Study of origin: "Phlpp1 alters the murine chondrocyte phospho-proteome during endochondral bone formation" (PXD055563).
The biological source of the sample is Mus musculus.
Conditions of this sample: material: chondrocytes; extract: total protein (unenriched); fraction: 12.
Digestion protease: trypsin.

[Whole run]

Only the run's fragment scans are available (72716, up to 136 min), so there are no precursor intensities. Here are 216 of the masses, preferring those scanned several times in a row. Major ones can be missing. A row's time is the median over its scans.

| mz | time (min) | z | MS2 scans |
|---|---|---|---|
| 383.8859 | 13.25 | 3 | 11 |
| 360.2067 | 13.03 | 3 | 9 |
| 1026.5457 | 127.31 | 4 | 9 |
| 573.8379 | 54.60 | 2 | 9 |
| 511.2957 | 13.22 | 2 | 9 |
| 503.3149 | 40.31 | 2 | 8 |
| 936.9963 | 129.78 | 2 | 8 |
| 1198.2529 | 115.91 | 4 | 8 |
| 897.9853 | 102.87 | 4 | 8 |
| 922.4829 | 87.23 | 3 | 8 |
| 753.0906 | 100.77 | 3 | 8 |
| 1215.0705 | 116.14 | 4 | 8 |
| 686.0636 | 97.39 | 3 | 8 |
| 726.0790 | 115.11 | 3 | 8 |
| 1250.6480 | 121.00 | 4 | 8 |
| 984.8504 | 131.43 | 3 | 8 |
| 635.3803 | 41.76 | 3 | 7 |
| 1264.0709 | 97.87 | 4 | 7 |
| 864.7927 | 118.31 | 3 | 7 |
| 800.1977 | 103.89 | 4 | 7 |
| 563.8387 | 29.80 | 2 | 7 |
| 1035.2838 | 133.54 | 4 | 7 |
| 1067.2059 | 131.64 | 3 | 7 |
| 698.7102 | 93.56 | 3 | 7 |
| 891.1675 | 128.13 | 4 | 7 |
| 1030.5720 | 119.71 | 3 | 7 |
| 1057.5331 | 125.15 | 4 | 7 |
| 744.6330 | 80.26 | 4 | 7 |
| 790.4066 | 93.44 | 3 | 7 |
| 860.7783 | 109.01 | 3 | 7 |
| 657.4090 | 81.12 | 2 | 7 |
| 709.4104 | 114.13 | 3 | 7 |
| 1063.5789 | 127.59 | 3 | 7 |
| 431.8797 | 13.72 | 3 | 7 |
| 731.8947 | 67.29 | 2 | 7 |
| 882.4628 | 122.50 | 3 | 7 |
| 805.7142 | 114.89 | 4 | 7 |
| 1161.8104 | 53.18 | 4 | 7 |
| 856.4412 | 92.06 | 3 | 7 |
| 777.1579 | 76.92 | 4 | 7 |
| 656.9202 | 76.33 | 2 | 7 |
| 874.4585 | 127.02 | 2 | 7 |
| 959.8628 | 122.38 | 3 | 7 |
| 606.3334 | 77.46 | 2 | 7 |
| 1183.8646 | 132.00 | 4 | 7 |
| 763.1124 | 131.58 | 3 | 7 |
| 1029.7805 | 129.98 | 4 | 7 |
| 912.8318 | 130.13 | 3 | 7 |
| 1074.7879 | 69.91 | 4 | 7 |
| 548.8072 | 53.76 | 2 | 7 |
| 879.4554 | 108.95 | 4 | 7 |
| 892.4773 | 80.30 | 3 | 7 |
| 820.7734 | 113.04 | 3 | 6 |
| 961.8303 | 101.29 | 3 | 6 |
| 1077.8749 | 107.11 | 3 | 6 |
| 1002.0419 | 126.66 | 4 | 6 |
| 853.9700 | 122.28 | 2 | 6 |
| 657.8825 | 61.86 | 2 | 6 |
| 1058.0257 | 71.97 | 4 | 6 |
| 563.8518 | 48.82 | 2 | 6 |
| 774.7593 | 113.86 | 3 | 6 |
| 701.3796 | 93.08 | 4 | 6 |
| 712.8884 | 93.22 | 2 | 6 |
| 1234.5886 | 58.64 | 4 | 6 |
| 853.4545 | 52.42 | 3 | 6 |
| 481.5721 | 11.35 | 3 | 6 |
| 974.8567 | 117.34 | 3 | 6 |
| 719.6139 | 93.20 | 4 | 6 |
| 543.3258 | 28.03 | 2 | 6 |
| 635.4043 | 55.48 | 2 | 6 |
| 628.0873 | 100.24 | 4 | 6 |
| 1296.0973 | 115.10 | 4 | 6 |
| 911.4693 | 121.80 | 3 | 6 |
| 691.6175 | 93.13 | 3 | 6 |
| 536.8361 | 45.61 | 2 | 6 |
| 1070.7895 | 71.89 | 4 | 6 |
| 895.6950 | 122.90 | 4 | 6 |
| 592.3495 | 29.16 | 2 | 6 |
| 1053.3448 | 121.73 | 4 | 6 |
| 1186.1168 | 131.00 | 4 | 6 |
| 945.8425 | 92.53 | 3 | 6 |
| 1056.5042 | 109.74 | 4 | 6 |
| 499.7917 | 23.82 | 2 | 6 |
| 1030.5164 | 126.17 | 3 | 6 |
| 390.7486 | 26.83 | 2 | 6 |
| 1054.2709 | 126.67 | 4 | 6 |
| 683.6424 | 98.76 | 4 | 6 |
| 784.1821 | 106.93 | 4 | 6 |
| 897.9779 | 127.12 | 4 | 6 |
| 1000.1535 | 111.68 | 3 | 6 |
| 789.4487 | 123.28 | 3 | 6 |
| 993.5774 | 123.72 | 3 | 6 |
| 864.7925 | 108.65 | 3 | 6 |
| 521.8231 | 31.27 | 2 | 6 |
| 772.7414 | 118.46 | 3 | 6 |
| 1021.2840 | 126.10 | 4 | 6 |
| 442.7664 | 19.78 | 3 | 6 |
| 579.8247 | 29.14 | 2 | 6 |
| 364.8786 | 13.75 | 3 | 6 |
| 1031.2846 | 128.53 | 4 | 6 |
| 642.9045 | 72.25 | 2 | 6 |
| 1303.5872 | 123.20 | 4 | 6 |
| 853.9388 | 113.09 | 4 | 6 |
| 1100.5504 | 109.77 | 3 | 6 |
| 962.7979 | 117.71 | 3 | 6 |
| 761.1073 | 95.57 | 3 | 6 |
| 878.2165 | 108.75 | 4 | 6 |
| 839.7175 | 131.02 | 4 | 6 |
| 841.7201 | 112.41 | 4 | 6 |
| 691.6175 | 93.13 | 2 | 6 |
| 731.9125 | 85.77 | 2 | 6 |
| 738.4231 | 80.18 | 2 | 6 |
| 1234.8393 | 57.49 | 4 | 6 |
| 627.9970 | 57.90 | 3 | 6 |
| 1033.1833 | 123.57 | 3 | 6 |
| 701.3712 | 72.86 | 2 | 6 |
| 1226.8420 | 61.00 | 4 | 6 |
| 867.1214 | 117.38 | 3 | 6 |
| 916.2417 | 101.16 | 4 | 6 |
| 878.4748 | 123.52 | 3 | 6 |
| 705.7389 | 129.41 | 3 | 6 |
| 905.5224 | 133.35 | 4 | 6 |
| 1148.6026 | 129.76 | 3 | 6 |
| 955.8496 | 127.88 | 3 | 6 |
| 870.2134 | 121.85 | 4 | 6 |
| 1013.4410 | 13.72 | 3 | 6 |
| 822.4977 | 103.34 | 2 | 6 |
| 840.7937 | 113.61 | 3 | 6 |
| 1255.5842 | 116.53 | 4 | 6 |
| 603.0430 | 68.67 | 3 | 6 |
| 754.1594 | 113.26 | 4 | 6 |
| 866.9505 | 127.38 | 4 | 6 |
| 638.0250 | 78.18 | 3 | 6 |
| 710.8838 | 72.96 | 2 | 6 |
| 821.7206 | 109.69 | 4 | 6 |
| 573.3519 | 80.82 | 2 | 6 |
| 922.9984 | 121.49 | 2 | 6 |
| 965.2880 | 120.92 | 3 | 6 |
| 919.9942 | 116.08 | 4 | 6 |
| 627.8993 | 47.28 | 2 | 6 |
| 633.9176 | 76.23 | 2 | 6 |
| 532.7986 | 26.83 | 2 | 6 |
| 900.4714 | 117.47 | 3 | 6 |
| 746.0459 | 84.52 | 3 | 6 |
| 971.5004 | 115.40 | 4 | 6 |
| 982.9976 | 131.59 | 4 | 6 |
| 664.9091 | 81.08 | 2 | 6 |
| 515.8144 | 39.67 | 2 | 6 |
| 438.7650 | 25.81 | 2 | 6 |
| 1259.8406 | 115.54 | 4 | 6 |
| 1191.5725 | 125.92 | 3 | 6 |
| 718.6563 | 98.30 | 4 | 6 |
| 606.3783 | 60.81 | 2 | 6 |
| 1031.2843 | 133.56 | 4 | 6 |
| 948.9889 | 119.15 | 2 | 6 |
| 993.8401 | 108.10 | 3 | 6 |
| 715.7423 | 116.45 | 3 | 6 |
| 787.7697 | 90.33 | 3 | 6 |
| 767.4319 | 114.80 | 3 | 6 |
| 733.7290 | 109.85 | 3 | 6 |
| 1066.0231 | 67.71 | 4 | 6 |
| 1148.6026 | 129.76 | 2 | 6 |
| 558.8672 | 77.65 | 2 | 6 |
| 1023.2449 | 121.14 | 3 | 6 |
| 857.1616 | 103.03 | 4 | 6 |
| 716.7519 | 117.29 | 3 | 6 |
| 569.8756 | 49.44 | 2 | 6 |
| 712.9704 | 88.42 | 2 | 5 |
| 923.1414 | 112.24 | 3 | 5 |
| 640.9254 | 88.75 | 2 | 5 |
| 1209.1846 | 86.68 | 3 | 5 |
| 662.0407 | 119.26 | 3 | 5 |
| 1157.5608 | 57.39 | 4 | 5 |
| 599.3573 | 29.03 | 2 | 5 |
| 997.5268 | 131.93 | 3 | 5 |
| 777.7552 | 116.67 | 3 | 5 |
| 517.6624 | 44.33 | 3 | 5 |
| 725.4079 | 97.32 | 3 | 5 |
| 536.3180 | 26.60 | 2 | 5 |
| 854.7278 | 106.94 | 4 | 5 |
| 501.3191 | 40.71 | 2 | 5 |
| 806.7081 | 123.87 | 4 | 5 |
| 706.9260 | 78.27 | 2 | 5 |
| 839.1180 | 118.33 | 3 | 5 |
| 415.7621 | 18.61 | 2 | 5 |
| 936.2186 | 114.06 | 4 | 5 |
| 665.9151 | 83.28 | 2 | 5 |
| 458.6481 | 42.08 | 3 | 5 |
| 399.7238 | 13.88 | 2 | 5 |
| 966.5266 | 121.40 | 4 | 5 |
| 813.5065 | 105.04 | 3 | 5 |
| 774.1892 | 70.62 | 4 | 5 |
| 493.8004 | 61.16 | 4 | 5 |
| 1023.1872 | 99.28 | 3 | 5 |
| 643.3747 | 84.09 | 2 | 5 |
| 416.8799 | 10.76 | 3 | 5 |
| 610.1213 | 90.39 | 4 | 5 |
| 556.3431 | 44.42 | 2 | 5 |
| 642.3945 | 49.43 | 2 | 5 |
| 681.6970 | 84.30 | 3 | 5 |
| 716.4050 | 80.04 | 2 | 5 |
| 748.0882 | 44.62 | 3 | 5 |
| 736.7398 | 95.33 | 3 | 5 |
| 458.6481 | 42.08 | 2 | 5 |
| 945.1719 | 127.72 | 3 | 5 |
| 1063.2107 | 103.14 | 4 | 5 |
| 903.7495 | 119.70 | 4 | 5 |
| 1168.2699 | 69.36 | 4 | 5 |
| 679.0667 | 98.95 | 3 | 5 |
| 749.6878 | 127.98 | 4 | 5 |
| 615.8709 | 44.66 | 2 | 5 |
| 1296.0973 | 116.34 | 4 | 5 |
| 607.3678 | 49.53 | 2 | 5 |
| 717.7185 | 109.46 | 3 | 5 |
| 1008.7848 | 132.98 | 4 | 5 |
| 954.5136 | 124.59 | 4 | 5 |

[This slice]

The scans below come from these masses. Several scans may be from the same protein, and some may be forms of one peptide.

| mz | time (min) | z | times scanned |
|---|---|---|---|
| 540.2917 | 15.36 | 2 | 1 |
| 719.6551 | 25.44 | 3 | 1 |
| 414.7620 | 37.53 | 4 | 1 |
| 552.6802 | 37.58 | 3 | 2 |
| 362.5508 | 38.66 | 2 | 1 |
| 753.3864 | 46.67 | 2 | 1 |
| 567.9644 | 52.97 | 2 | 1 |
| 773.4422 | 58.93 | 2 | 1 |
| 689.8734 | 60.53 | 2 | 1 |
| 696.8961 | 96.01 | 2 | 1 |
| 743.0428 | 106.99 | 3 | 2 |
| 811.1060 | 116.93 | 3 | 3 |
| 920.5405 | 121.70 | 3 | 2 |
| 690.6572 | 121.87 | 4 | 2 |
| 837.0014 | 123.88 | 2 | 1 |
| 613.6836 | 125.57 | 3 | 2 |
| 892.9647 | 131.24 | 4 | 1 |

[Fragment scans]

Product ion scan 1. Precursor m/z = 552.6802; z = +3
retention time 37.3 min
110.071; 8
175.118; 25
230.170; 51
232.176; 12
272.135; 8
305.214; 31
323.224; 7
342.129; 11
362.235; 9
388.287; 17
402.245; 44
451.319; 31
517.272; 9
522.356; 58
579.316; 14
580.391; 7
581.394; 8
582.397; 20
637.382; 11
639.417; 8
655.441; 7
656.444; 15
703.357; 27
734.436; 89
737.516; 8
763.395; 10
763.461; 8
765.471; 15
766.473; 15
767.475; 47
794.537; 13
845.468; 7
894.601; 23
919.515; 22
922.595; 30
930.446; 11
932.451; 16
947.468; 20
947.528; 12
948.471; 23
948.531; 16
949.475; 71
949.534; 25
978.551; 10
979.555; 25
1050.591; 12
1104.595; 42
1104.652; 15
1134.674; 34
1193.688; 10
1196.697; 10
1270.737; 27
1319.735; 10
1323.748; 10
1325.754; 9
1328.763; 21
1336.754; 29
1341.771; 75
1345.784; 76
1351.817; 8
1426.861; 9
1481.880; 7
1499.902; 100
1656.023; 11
Ions assigned:
m/z 451.319: y1 +K(+304.21)
m/z 522.356: y2 +A
m/z 637.382: y3 +D
m/z 734.436: y4 +P
m/z 919.515: y6 +GQ
m/z 737.516: b1 +(+304.21)-K(+304.21)
m/z 794.537: b2 +G
m/z 922.595: b3 +Q
m/z 1134.674: b5 +PD
m/z 845.468: y5-NH3
m/z 894.601: a3
m/z 1656.023: parent
m/z 305.214: cleaved tag
Best candidate: (+304.21)-K(+304.21)GQPDAK(+304.21) (0.99)
Source protein: Peptidyl-prolyl cis-trans isomerase FKBP3 (Fkbp3, Q62446)

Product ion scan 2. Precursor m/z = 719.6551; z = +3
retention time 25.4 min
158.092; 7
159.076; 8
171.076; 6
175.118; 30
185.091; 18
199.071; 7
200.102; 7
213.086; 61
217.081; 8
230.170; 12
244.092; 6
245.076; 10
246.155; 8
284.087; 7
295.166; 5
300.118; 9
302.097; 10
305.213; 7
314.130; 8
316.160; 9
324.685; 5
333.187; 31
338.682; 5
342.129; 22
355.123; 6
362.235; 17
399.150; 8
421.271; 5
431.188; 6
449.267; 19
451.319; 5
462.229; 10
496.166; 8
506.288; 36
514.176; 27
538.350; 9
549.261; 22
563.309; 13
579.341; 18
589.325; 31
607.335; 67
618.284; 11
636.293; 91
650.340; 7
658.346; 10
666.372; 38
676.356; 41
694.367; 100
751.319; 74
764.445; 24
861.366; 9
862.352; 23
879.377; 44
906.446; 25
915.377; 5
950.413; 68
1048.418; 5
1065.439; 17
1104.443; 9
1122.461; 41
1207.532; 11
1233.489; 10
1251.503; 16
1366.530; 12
Ions assigned:
m/z 175.118: y1 +R
m/z 246.155: y2 +A
m/z 333.187: y3 +S
m/z 462.229: y4 +E
m/z 549.261: y5 +S
m/z 636.293: y6 +S
m/z 751.319: y7 +D
m/z 879.377: y8 +Q
m/z 950.413: y9 +A
m/z 1065.439: y10 +D
m/z 1122.461: y11 +G
m/z 1251.503: y12 +E
m/z 1366.530: y13 +D
m/z 362.235: b1 +(+304.21)-G
m/z 449.267: b2 +S
m/z 506.288: b3 +G
m/z 607.335: b4 +T
m/z 694.367: b5 +S
m/z 906.446: b7 +PD
m/z 1207.532: b10 +EGD
m/z 158.092: y1-NH3
m/z 316.160: y3-NH3
m/z 618.284: y6-H2O
m/z 861.366: y8-H2O
m/z 862.352: y8-NH3
m/z 431.188: y8-H2O++
m/z 1048.418: y10-NH3
m/z 1104.443: y11-H2O
m/z 1233.489: y12-H2O
m/z 589.325: b4-H2O
m/z 676.356: b5-H2O
m/z 421.271: a2
m/z 579.341: a4
m/z 666.372: a5
m/z 159.076: GT internal
m/z 185.091: SP internal
m/z 199.071: SE-H2O internal
m/z 200.102: AQ internal
m/z 213.086: PD internal
m/z 217.081: SE internal
m/z 244.092: QD internal
m/z 245.076: DE internal
m/z 284.087: DEG-H2O internal
m/z 300.118: SPD internal
m/z 302.097: DEG internal
m/z 342.129: PDE internal
m/z 399.150: PDEG internal
m/z 514.176: PDEGD internal
m/z 305.213: cleaved tag
Best candidate: (+304.21)-GSGTSPDEGDAQDSSESAR (0.99)
Source protein: Epiplakin (Eppk1, Q8R0W0)

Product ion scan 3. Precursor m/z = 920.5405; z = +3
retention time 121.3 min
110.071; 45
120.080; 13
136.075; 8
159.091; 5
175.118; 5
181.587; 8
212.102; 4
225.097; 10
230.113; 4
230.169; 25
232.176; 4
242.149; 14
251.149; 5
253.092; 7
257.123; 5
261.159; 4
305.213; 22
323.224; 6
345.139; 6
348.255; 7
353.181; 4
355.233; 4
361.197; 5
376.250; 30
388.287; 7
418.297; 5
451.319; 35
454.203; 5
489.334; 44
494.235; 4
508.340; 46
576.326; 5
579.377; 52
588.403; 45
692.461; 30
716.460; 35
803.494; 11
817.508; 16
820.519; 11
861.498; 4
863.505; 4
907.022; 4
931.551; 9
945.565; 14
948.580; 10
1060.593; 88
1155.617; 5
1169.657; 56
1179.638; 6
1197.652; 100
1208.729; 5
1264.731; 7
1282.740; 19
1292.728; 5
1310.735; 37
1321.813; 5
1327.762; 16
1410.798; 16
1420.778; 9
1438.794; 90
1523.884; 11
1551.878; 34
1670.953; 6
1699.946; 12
Ions assigned:
m/z 451.319: y1 +K(+304.21)
m/z 508.340: y2 +G
m/z 579.377: y3 +A
m/z 692.461: y4 +L
m/z 820.519: y5 +Q
m/z 948.580: y6 +Q
m/z 1208.729: y8 +FL
m/z 1321.813: y9 +L
m/z 376.250: b1 +(+304.21)-A
m/z 489.334: b2 +L
m/z 588.403: b3 +V
m/z 716.460: b4 +Q
m/z 817.508: b5 +T
m/z 945.565: b6 +Q
m/z 1060.593: b7 +D
m/z 1197.652: b8 +H
m/z 1310.735: b9 +L
m/z 1438.794: b10 +Q
m/z 1551.878: b11 +L
m/z 803.494: y5-NH3
m/z 931.551: y6-NH3
m/z 1179.638: b8-H2O
m/z 1292.728: b9-H2O
m/z 1420.778: b10-H2O
m/z 348.255: a1
m/z 1169.657: a8
m/z 1282.740: a9
m/z 1410.798: a10
m/z 1523.884: a11
m/z 212.102: QT-H2O internal
m/z 225.097: DH-CO internal
m/z 230.113: QT internal
m/z 242.149: LQ internal
m/z 251.149: HL internal
m/z 253.092: DH internal
m/z 257.123: QQ internal
m/z 261.159: LF internal
m/z 345.139: TQD internal
m/z 355.233: LQL internal
m/z 494.235: QDHL internal
m/z 110.071: imm H
m/z 120.080: imm F
m/z 305.213: cleaved tag
Best candidate: (+304.21)-ALVQTQDHLQLFLQQLAGK(+304.21) (0.99)
Source protein: ER membrane protein complex subunit 1 (Emc1, Q8C7X2)

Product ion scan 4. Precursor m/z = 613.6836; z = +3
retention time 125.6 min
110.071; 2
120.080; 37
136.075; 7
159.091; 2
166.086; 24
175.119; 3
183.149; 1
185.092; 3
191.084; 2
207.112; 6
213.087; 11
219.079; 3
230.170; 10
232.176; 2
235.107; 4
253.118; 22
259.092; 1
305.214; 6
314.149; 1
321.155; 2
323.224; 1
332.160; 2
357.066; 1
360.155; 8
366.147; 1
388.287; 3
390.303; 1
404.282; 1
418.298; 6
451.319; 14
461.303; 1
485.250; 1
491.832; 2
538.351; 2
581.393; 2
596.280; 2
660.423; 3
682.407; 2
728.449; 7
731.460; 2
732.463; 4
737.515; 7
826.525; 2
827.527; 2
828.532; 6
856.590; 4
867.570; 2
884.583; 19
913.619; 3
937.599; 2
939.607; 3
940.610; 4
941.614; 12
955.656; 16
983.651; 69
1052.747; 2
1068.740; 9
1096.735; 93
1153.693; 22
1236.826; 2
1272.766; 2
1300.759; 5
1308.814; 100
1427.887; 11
Ions assigned:
m/z 166.086: y1 +F
m/z 253.118: y2 +S
m/z 737.515: b1 +(+304.21)-K(+304.21)
m/z 884.583: b2 +F
m/z 983.651: b3 +V
m/z 1096.735: b4 +I
m/z 1308.814: b6 +PD
m/z 728.449: b7++ +F
m/z 235.107: y2-H2O
m/z 366.147: y3-H2O
m/z 856.590: a2
m/z 955.656: a3
m/z 1068.740: a4
m/z 185.092: PD-CO internal
m/z 191.084: MS-CO internal
m/z 213.087: PD internal
m/z 219.079: MS internal
m/z 360.155: PDF internal
m/z 120.080: imm F
m/z 305.214: cleaved tag
Best candidate: (+304.21)-K(+304.21)FVIPDFMSF (0.99)
Source protein: Glutaminase kidney isoform, mitochondrial (Gls, D3Z7P3)

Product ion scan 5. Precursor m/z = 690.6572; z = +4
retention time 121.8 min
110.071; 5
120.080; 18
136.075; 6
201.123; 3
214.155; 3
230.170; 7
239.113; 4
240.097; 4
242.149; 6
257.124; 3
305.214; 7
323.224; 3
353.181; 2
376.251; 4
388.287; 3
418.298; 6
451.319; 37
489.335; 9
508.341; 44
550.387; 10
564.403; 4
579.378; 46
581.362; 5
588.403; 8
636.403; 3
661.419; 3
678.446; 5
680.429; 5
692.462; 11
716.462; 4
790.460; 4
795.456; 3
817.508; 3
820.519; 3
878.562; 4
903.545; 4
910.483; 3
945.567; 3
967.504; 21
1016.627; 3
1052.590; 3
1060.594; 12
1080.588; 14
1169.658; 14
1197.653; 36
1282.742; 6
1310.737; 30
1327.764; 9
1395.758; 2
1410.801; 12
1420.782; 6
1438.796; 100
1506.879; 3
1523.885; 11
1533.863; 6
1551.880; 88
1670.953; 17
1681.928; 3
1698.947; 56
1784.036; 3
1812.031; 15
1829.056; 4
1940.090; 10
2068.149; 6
Same neutral mass as scan 3, at another charge. Shared peaks include that scan's b9, b10, b11, y1, y2, y3, y4 and y5.
Ions assigned:
m/z 451.319: y1 +K(+304.21)
m/z 508.341: y2 +G
m/z 579.378: y3 +A
m/z 692.462: y4 +L
m/z 820.519: y5 +Q
m/z 795.456: y18+++
m/z 376.251: b1 +(+304.21)-A
m/z 489.335: b2 +L
m/z 588.403: b3 +V
m/z 716.462: b4 +Q
m/z 817.508: b5 +T
m/z 945.567: b6 +Q
m/z 1060.594: b7 +D
m/z 1197.653: b8 +H
m/z 1310.737: b9 +L
m/z 1438.796: b10 +Q
m/z 1551.880: b11 +L
m/z 1698.947: b12 +F
m/z 1812.031: b13 +L
m/z 1940.090: b14 +Q
m/z 2068.149: b15 +Q
m/z 1420.782: b10-H2O
m/z 1533.863: b11-H2O
m/z 1681.928: b12-NH3
m/z 1169.658: a8
m/z 1282.742: a9
m/z 1410.801: a10
m/z 1523.885: a11
m/z 1670.953: a12
m/z 1784.036: a13
m/z 214.155: LQ-CO internal
m/z 242.149: LQ internal
m/z 257.124: QQ internal
m/z 110.071: imm H
m/z 120.080: imm F
m/z 305.214: cleaved tag
Best candidate: (+304.21)-ALVQTQDHLQLFLQQLAGK(+304.21) (0.99)
Source protein: ER membrane protein complex subunit 1 (Emc1, Q8C7X2)

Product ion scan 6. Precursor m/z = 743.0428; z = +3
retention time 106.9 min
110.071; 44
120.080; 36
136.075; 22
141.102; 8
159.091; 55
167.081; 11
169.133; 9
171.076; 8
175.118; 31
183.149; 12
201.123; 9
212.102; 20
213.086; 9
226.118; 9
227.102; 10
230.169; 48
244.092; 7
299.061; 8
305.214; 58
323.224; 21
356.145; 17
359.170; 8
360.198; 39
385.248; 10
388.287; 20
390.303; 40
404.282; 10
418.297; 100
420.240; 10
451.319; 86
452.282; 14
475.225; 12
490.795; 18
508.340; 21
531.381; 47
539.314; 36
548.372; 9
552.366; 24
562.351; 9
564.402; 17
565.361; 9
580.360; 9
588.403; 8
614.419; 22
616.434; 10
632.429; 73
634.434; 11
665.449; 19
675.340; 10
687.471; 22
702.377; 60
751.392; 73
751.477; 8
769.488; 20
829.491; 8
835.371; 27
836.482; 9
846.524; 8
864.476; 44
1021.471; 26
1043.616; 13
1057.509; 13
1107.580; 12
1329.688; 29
Ions assigned:
m/z 175.118: y1 +R
m/z 360.198: y3 +GQ
m/z 475.225: y4 +D
m/z 675.340: y6 +TV
m/z 835.371: y7 +C(+57.02)
m/z 1021.471: y9 +SV
m/z 452.282: b1 +(+304.21)-F
m/z 539.314: b2 +S
m/z 751.392: b4 +PD
m/z 864.476: b5 +L
m/z 1107.580: b7 +WG
m/z 836.482: a5
m/z 120.080: imm F
m/z 159.091: imm W
m/z 305.214: cleaved tag
Best candidate: (+304.21)-FSPDLWGVSVC(+57.02)TVDGQR (0.99)
Source protein: Glutaminase kidney isoform, mitochondrial (Gls, D3Z7P3)

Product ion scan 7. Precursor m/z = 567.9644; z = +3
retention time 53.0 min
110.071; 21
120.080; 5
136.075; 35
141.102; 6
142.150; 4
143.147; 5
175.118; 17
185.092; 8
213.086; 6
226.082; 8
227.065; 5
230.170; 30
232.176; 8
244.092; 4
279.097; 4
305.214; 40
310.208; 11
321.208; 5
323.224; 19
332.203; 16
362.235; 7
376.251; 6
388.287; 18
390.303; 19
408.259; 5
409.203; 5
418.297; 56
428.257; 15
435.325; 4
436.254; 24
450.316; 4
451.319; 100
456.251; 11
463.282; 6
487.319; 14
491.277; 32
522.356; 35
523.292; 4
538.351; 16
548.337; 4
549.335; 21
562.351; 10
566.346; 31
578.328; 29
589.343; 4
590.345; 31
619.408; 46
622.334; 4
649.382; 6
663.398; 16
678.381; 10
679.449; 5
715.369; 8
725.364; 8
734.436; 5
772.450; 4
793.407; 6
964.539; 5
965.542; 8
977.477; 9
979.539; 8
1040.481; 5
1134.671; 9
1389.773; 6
Ions assigned:
m/z 451.319: y1 +K(+304.21)
m/z 522.356: y2 +A
m/z 619.408: y3 +P
m/z 310.208: y3++
m/z 734.436: y4 +D
m/z 418.297: b1 +(+304.21)-I
m/z 578.328: b2 +C(+57.02)
m/z 725.364: b3 +M(+15.99)
m/z 390.303: a1
m/z 305.214: cleaved tag
Best candidate: (+304.21)-IC(+57.02)M(+15.99)NEDPAK(+304.21) (0.99)
Source protein: Scaffold protein ILK (Ilk, O55222)

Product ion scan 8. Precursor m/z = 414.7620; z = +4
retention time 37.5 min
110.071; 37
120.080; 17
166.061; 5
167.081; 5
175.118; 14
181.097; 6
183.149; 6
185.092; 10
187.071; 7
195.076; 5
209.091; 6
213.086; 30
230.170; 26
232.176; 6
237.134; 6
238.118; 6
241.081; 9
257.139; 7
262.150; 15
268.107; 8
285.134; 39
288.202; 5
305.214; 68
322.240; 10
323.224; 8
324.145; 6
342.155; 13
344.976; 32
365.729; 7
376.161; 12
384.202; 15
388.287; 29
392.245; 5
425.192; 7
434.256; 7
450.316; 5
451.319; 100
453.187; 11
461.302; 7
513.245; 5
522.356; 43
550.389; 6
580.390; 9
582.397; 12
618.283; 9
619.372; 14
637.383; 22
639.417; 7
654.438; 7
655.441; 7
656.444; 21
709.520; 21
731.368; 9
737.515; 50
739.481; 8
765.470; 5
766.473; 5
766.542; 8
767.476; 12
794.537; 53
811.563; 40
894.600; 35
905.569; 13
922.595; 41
The same neutral mass as scan 1, in a different charge state and at about the same time. Recurring here: that scan's b1, b2, b3, y1, y2 and y3.
Ions assigned:
m/z 451.319: y1 +K(+304.21)
m/z 522.356: y2 +A
m/z 637.383: y3 +D
m/z 737.515: b1 +(+304.21)-K(+304.21)
m/z 794.537: b2 +G
m/z 922.595: b3 +Q
m/z 619.372: y3-H2O
m/z 905.569: b3-NH3
m/z 709.520: a1
m/z 766.542: a2
m/z 894.600: a3
m/z 305.214: cleaved tag
Best candidate: (+304.21)-K(+304.21)GQPDAK(+304.21) (0.99)
Source protein: Peptidyl-prolyl cis-trans isomerase FKBP3 (Fkbp3, Q62446)

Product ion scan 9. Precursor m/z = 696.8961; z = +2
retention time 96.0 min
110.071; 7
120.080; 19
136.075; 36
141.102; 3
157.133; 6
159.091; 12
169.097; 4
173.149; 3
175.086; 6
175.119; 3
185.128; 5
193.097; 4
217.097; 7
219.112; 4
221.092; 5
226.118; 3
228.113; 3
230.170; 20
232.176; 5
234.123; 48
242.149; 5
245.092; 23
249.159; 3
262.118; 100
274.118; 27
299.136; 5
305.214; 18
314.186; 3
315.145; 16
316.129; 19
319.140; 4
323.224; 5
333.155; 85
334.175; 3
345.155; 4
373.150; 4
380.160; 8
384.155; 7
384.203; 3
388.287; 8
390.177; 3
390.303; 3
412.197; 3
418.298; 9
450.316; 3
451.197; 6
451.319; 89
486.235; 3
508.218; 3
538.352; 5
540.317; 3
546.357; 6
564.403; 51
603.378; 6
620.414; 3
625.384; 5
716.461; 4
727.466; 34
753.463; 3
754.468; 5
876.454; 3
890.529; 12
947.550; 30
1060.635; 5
Ions assigned:
m/z 451.319: y1 +K(+304.21)
m/z 564.403: y2 +L
m/z 727.466: y3 +Y
m/z 890.529: y4 +Y
m/z 947.550: y5 +G
m/z 1060.635: y6 +I
m/z 262.118: b2 +NF
m/z 333.155: b3 +A
m/z 245.092: b2-NH3
m/z 315.145: b3-H2O
m/z 316.129: b3-NH3
m/z 486.235: b5-NH3
m/z 234.123: a2
m/z 157.133: AI-CO internal
m/z 185.128: AI internal
m/z 193.097: GY-CO internal
m/z 219.112: FA internal
m/z 221.092: GY internal
m/z 242.149: AIG internal
m/z 334.175: IGY internal
m/z 384.155: GYY internal
m/z 120.080: imm F
m/z 136.075: imm Y
m/z 305.214: cleaved tag
Best candidate: NFAIGYYLK(+304.21) (0.99)
Source protein: Glutaminase kidney isoform, mitochondrial (Gls, D3Z7P3)

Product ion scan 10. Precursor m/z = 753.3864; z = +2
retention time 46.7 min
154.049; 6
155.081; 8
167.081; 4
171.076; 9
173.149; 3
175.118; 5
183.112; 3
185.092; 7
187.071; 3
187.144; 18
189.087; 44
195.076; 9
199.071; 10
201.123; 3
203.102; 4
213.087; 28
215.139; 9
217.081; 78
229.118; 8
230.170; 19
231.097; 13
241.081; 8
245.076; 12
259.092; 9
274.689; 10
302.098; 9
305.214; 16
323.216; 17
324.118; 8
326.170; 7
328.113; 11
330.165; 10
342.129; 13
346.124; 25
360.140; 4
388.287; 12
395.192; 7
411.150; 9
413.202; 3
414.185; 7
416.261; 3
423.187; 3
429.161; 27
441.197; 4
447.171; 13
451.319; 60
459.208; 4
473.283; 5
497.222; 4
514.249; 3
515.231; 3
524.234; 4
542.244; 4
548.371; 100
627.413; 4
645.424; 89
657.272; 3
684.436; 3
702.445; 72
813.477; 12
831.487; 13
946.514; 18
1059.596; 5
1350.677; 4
Ions assigned:
m/z 451.319: y1 +K(+304.21)
m/z 548.371: y2 +P
m/z 645.424: y3 +P
m/z 702.445: y4 +G
m/z 831.487: y5 +E
m/z 946.514: y6 +D
m/z 1059.596: y7 +L
m/z 217.081: b2 +SE
m/z 346.124: b3 +E
m/z 447.171: b4 +T
m/z 627.413: y3-H2O
m/z 684.436: y4-H2O
m/z 813.477: y5-H2O
m/z 199.071: b2-H2O
m/z 328.113: b3-H2O
m/z 429.161: b4-H2O
m/z 542.244: b5-H2O
m/z 657.272: b6-H2O
m/z 189.087: a2
m/z 155.081: GP internal
m/z 187.071: EG internal
m/z 187.144: TL-CO internal
m/z 201.123: LD-CO internal
m/z 203.102: ET-CO internal
m/z 213.087: ET-H2O internal
m/z 215.139: TL internal
m/z 229.118: LD internal
m/z 231.097: ET internal
m/z 241.081: EE-H2O internal
m/z 245.076: DE internal
m/z 259.092: EE internal
m/z 302.098: DEG internal
m/z 330.165: TLD internal
m/z 342.129: EET-H2O internal
m/z 360.140: EET internal
m/z 459.208: ETLD internal
m/z 305.214: cleaved tag
Best candidate: SEETLDEGPPK(+304.21) (0.99)
Source protein: Peptidyl-prolyl cis-trans isomerase FKBP3 (Fkbp3, Q62446)

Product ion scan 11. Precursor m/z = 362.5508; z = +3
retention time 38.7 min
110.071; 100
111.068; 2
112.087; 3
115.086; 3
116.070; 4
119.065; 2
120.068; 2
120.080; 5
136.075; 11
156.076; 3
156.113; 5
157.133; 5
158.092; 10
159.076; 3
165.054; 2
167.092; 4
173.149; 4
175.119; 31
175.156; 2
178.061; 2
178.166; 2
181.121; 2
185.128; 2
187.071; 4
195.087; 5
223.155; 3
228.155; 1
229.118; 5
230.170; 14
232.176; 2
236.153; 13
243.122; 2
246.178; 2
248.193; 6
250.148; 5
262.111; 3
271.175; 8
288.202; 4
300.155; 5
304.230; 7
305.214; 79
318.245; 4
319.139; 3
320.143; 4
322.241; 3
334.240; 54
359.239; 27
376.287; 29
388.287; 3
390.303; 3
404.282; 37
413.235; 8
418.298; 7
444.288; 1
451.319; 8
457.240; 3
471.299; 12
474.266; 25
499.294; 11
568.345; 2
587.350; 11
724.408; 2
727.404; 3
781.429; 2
Ions assigned:
m/z 175.119: y1 +R
m/z 288.202: y2 +L
m/z 359.239: y3 +A
m/z 474.266: y4 +D
m/z 587.350: y5 +I
m/z 724.408: y6 +H
m/z 499.294: b2 +(+304.21)-GH
m/z 250.148: b2++
m/z 727.404: b4 +ID
m/z 158.092: y1-NH3
m/z 271.175: y2-NH3
m/z 457.240: y4-NH3
m/z 334.240: a1
m/z 471.299: a2
m/z 157.133: AL-CO internal
m/z 159.076: DA-CO internal
m/z 185.128: AL internal
m/z 187.071: DA internal
m/z 229.118: ID internal
m/z 300.155: IDA internal
m/z 110.071: imm H
m/z 112.087: imm R-NH3
m/z 305.214: cleaved tag
Best candidate: (+304.21)-GHIDALR (0.99)
Source protein: Large ribosomal subunit protein mL65 (Mrps30, Q9D0G0)

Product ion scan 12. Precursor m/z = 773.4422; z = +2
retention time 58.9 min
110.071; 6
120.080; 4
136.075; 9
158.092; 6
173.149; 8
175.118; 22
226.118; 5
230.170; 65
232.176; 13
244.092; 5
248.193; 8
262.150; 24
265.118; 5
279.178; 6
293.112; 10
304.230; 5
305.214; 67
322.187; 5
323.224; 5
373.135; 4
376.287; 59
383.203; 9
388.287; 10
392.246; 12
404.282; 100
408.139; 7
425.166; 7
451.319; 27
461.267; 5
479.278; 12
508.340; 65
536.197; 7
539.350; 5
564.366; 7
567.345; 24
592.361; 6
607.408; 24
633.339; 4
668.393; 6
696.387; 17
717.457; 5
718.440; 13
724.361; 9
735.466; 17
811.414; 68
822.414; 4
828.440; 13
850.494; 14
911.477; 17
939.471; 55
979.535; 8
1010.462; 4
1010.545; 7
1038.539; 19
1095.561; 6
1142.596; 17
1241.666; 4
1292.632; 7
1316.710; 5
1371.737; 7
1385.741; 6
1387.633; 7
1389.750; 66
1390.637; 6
Ions assigned:
m/z 451.319: y1 +K(+304.21)
m/z 508.340: y2 +G
m/z 607.408: y3 +V
m/z 735.466: y4 +Q
m/z 850.494: y5 +D
m/z 979.535: y6 +E
m/z 1142.596: y7 +Y
m/z 404.282: b1 +(+304.21)-V
m/z 567.345: b2 +Y
m/z 696.387: b3 +E
m/z 811.414: b4 +D
m/z 939.471: b5 +Q
m/z 1038.539: b6 +V
m/z 1095.561: b7 +G
m/z 717.457: y4-H2O
m/z 718.440: y4-NH3
m/z 376.287: a1
m/z 539.350: a2
m/z 668.393: a3
m/z 911.477: a5
m/z 1010.545: a6
m/z 244.092: DQ internal
m/z 265.118: YE-CO internal
m/z 293.112: YE internal
m/z 373.135: EDQ internal
m/z 408.139: YED internal
m/z 536.197: YEDQ internal
m/z 136.075: imm Y
m/z 305.214: cleaved tag
Best candidate: (+304.21)-VYEDQVGK(+304.21) (0.99)
Source protein: ER membrane protein complex subunit 1 (Emc1, Q8C7X2)

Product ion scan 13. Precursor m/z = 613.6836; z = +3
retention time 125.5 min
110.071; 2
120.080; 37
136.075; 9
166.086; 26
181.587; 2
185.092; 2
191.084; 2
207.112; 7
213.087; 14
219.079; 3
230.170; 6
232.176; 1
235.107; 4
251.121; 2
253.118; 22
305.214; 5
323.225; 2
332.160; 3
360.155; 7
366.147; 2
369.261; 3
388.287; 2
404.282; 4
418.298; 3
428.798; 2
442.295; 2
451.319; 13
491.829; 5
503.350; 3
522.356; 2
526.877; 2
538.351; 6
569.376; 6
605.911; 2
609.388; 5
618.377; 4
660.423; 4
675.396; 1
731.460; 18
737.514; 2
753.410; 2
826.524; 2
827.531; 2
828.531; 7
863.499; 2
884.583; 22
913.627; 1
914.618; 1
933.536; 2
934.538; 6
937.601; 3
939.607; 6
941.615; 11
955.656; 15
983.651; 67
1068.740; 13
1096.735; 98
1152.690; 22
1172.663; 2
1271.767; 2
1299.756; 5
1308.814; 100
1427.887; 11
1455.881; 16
The same precursor as scan 4 and at about the same time. Recurring here: scan 4's b1, b2, b3, b4, b6, y1 and y2.
Ions assigned:
m/z 166.086: y1 +F
m/z 253.118: y2 +S
m/z 737.514: b1 +(+304.21)-K(+304.21)
m/z 369.261: b1++
m/z 884.583: b2 +F
m/z 983.651: b3 +V
m/z 1096.735: b4 +I
m/z 1308.814: b6 +PD
m/z 1455.881: b7 +F
m/z 235.107: y2-H2O
m/z 366.147: y3-H2O
m/z 955.656: a3
m/z 1068.740: a4
m/z 1427.887: a7
m/z 185.092: PD-CO internal
m/z 191.084: MS-CO internal
m/z 213.087: PD internal
m/z 219.079: MS internal
m/z 360.155: PDF internal
m/z 120.080: imm F
m/z 305.214: cleaved tag
Best candidate: (+304.21)-K(+304.21)FVIPDFMSF (0.99)
Source protein: Glutaminase kidney isoform, mitochondrial (Gls, D3Z7P3)

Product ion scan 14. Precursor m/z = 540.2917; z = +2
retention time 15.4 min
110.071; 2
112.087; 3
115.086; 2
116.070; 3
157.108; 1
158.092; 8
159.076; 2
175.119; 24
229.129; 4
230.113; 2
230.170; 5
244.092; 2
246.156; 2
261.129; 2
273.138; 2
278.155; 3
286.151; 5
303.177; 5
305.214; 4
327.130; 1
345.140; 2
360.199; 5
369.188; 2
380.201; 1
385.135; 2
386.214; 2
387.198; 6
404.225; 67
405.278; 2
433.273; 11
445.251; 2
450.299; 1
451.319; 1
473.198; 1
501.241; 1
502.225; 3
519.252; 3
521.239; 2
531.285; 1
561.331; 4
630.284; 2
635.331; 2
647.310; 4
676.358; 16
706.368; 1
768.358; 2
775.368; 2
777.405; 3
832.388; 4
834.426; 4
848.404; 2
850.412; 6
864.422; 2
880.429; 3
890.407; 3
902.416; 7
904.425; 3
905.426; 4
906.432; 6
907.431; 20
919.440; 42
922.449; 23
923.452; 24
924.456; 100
Ions assigned:
m/z 175.119: y1 +R
m/z 246.156: y2 +A
m/z 303.177: y3 +G
m/z 404.225: y4 +T
m/z 519.252: y5 +D
m/z 647.310: y6 +Q
m/z 433.273: b1 +(+304.21)-Q
m/z 561.331: b2 +Q
m/z 676.358: b3 +D
m/z 777.405: b4 +T
m/z 834.426: b5 +G
m/z 157.108: y1-H2O
m/z 158.092: y1-NH3
m/z 229.129: y2-NH3
m/z 286.151: y3-NH3
m/z 386.214: y4-H2O
m/z 387.198: y4-NH3
m/z 501.241: y5-H2O
m/z 502.225: y5-NH3
m/z 630.284: y6-NH3
m/z 405.278: a1
m/z 531.285: parent-H2O++
m/z 230.113: TGA internal
m/z 327.130: QDT-H2O internal
m/z 345.140: QDT internal
m/z 112.087: imm R-NH3
m/z 305.214: cleaved tag
Best candidate: (+304.21)-QQDTGAR (0.99)
Source protein: Epiplakin (Eppk1, Q8R0W0)

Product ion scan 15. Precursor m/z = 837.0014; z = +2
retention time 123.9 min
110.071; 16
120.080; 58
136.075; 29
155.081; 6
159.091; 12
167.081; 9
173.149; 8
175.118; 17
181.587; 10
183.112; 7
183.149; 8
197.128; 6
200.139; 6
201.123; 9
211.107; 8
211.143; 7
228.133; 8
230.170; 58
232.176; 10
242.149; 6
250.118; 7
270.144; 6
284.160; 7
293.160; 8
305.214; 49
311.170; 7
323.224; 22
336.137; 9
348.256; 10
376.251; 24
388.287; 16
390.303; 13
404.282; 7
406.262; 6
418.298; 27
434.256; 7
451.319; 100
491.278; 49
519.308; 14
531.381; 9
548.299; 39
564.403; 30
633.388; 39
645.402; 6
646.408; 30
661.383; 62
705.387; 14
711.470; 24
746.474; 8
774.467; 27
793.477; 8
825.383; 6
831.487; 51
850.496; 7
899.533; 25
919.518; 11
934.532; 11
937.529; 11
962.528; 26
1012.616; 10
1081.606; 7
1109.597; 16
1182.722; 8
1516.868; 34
Ions assigned:
m/z 451.319: y1 +K(+304.21)
m/z 564.403: y2 +L
m/z 711.470: y3 +F
m/z 899.533: y5 +GM
m/z 1012.616: y6 +L
m/z 1182.722: y8 +GL
m/z 376.251: b1 +(+304.21)-A
m/z 491.278: b2 +D
m/z 548.299: b3 +G
m/z 661.383: b4 +L
m/z 774.467: b5 +L
m/z 831.487: b6 +G
m/z 962.528: b7 +M
m/z 1109.597: b8 +F
m/z 348.256: a1
m/z 633.388: a4
m/z 746.474: a5
m/z 934.532: a7
m/z 1081.606: a8
m/z 336.137: GMF internal
m/z 120.080: imm F
m/z 305.214: cleaved tag
Best candidate: (+304.21)-ADGLLGMFLK(+304.21) (0.99)
Source protein: a variant or close relative of ER membrane protein complex subunit 1 (Emc1, Q8C7X2)

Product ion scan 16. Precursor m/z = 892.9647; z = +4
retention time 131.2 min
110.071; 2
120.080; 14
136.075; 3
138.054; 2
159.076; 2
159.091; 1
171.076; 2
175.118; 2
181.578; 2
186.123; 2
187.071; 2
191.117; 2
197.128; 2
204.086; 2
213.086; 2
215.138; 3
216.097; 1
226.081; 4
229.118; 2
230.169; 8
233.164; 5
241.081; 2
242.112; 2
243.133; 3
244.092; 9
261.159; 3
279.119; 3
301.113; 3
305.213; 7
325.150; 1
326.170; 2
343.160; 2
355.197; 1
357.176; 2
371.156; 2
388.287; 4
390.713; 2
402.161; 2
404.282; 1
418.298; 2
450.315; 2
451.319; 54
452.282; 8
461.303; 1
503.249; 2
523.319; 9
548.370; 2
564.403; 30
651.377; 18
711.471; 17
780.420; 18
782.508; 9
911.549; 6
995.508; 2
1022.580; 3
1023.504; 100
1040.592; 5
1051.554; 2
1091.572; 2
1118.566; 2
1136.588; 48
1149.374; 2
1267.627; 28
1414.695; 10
Ions assigned:
m/z 451.319: y1 +K(+304.21)
m/z 564.403: y2 +L
m/z 711.471: y3 +F
m/z 782.508: y4 +A
m/z 911.549: y5 +E
m/z 1040.592: y6 +E
m/z 452.282: b1 +(+304.21)-F
m/z 523.319: b2 +A
m/z 651.377: b3 +Q
m/z 780.420: b4 +E
m/z 1023.504: b6 +NE
m/z 1136.588: b7 +L
m/z 1267.627: b8 +M
m/z 1414.695: b9 +F
m/z 1022.580: y6-H2O
m/z 995.508: a6
m/z 159.076: SA internal
m/z 187.071: GE internal
m/z 197.128: LT-H2O internal
m/z 215.138: LT internal
m/z 216.097: EN-CO internal
m/z 226.081: EN-H2O internal
m/z 229.118: VE internal
m/z 233.164: FL-CO internal
m/z 243.133: EL internal
m/z 244.092: EN internal
m/z 261.159: FL internal
m/z 301.113: GEN internal
m/z 325.150: ENV-H2O internal
m/z 343.160: ENV internal
m/z 357.176: NEL internal
m/z 402.161: TGEN internal
m/z 120.080: imm F
m/z 305.213: cleaved tag
Best candidate: (+304.21)-FAQENELMFLETSALTGENVEEAFLK(+304.21) (0.99)
Source protein: Ras-related protein Rab-4B (Rab4b, Q91ZR1)

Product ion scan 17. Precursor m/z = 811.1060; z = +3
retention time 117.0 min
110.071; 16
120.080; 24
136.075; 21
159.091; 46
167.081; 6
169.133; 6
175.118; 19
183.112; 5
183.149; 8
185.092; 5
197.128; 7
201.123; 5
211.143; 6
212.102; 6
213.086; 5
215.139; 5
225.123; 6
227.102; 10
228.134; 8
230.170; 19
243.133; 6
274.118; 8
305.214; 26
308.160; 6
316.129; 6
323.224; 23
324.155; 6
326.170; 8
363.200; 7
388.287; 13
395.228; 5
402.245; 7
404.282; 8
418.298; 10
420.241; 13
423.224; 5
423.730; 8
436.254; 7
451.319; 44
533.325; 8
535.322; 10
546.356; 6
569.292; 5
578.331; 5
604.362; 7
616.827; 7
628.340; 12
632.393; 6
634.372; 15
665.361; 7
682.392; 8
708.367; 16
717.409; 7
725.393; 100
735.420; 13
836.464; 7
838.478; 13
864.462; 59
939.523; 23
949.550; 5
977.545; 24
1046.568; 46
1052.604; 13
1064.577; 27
Ions assigned:
m/z 175.118: y1 +R
m/z 402.245: y3 +VQ
m/z 628.340: y5 +PE
m/z 725.393: y6 +P
m/z 363.200: y6++
m/z 838.478: y7 +I
m/z 939.523: y8 +T
m/z 1052.604: y9 +L
m/z 420.241: b1 +(+304.21)-D
m/z 533.325: b2 +L
m/z 634.372: b3 +T
m/z 735.420: b4 +T
m/z 864.462: b5 +E
m/z 977.545: b6 +L
m/z 1064.577: b7 +S
m/z 708.367: y6-NH3
m/z 717.409: b4-H2O
m/z 1046.568: b7-H2O
m/z 836.464: a5
m/z 949.550: a6
m/z 183.112: LS-H2O internal
m/z 183.149: IP-CO internal
m/z 197.128: LT-H2O internal
m/z 201.123: LS internal
m/z 211.143: IP internal
m/z 215.139: LT internal
m/z 225.123: EL-H2O internal
m/z 227.102: PE internal
m/z 228.134: VQ internal
m/z 243.133: EL internal
m/z 274.118: SW internal
m/z 308.160: PEV-H2O internal
m/z 316.129: WE internal
m/z 324.155: PPE internal
m/z 326.170: PEV internal
m/z 423.224: PPEV internal
m/z 159.091: imm W
m/z 305.214: cleaved tag
Best candidate: (+304.21)-DLTTELSWELTIPPEVQR (0.99)
Source protein: ER membrane protein complex subunit 1 (Emc1, Q8C7X2)

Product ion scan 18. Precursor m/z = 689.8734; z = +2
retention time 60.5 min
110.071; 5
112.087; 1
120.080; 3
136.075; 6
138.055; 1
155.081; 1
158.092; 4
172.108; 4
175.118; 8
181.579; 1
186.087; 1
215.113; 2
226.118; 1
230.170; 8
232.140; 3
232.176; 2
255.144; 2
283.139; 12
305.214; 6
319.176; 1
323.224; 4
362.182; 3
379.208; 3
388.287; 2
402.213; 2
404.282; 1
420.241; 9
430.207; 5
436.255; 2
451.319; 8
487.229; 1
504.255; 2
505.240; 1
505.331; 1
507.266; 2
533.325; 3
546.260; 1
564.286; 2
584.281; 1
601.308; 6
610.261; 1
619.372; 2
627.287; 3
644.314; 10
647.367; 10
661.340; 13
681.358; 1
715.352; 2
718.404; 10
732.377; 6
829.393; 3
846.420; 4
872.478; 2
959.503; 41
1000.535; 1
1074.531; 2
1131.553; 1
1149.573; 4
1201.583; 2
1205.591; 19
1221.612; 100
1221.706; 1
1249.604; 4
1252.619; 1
Ions assigned:
m/z 175.118: y1 +R
m/z 232.140: y2 +G
m/z 379.208: y3 +F
m/z 507.266: y4 +Q
m/z 564.286: y5 +G
m/z 661.340: y6 +P
m/z 732.377: y7 +A
m/z 846.420: y8 +N
m/z 959.503: y9 +L
m/z 420.241: b1 +(+304.21)-D
m/z 533.325: b2 +L
m/z 647.367: b3 +N
m/z 718.404: b4 +A
m/z 872.478: b6 +PG
m/z 1000.535: b7 +Q
m/z 158.092: y1-NH3
m/z 215.113: y2-NH3
m/z 362.182: y3-NH3
m/z 644.314: y6-NH3
m/z 715.352: y7-NH3
m/z 829.393: y8-NH3
m/z 505.331: a2
m/z 619.372: a3
m/z 681.358: parent-NH3++
m/z 226.118: APG internal
m/z 283.139: NAP internal
m/z 430.207: PGQF internal
m/z 487.229: PGQFG internal
m/z 112.087: imm R-NH3
m/z 120.080: imm F
m/z 305.214: cleaved tag
Best candidate: (+304.21)-DLNAPGQFGR (0.99)
Source protein: Polypeptide N-acetylgalactosaminyltransferase 5 (Galnt5, Q8C102)

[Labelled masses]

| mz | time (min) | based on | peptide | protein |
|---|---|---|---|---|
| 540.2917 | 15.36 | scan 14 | (+304.21)-QQDTGAR | Eppk1 |
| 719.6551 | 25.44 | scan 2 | (+304.21)-GSGTSPDEGDAQDSSESAR | Eppk1 |
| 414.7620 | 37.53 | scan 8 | (+304.21)-K(+304.21)GQPDAK(+304.21) | Fkbp3 |
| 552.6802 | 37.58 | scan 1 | (+304.21)-K(+304.21)GQPDAK(+304.21) | Fkbp3 |
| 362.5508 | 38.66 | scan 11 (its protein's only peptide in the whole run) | (+304.21)-GHIDALR | Mrps30 (rests on one peptide) |
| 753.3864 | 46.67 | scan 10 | SEETLDEGPPK(+304.21) | Fkbp3 |
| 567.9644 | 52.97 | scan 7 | (+304.21)-IC(+57.02)M(+15.99)NEDPAK(+304.21) | Ilk |
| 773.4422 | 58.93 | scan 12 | (+304.21)-VYEDQVGK(+304.21) | Emc1 |
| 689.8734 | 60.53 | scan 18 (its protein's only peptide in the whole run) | (+304.21)-DLNAPGQFGR | Galnt5 (rests on one peptide) |
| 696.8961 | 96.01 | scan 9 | NFAIGYYLK(+304.21) | Gls |
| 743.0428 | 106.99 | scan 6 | (+304.21)-FSPDLWGVSVC(+57.02)TVDGQR | Gls |
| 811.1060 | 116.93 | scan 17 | (+304.21)-DLTTELSWELTIPPEVQR | Emc1 |
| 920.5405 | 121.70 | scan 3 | (+304.21)-ALVQTQDHLQLFLQQLAGK(+304.21) | Emc1 |
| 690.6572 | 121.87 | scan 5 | (+304.21)-ALVQTQDHLQLFLQQLAGK(+304.21) | Emc1 |
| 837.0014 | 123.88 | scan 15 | (+304.21)-ADGLLGMFLK(+304.21) | a variant or close relative of Emc1 |
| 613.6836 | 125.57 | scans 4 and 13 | (+304.21)-K(+304.21)FVIPDFMSF | Gls |
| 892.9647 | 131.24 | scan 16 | (+304.21)-FAQENELMFLETSALTGENVEEAFLK(+304.21) | Rab4b |

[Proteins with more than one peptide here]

- Scans 1, 8 and 10: 2 peptides of Peptidyl-prolyl cis-trans isomerase FKBP3 (Fkbp3, Q62446). These scans cover residues 100-110 and 201-207 of its 224 residues.
- Scans 2 and 14: 2 peptides of Epiplakin (Eppk1, Q8R0W0). These scans cover residues 2595-2620 of its 6548 residues.
- Scans 3, 5, 12, 15 and 17: 4 peptides of ER membrane protein complex subunit 1 (Emc1, Q8C7X2) or of its close relatives.
- Scans 4, 6, 9 and 13: 3 peptides of Glutaminase kidney isoform, mitochondrial (Gls, D3Z7P3). These scans cover residues 223-232, 261-277 and 393-401 of its 674 residues.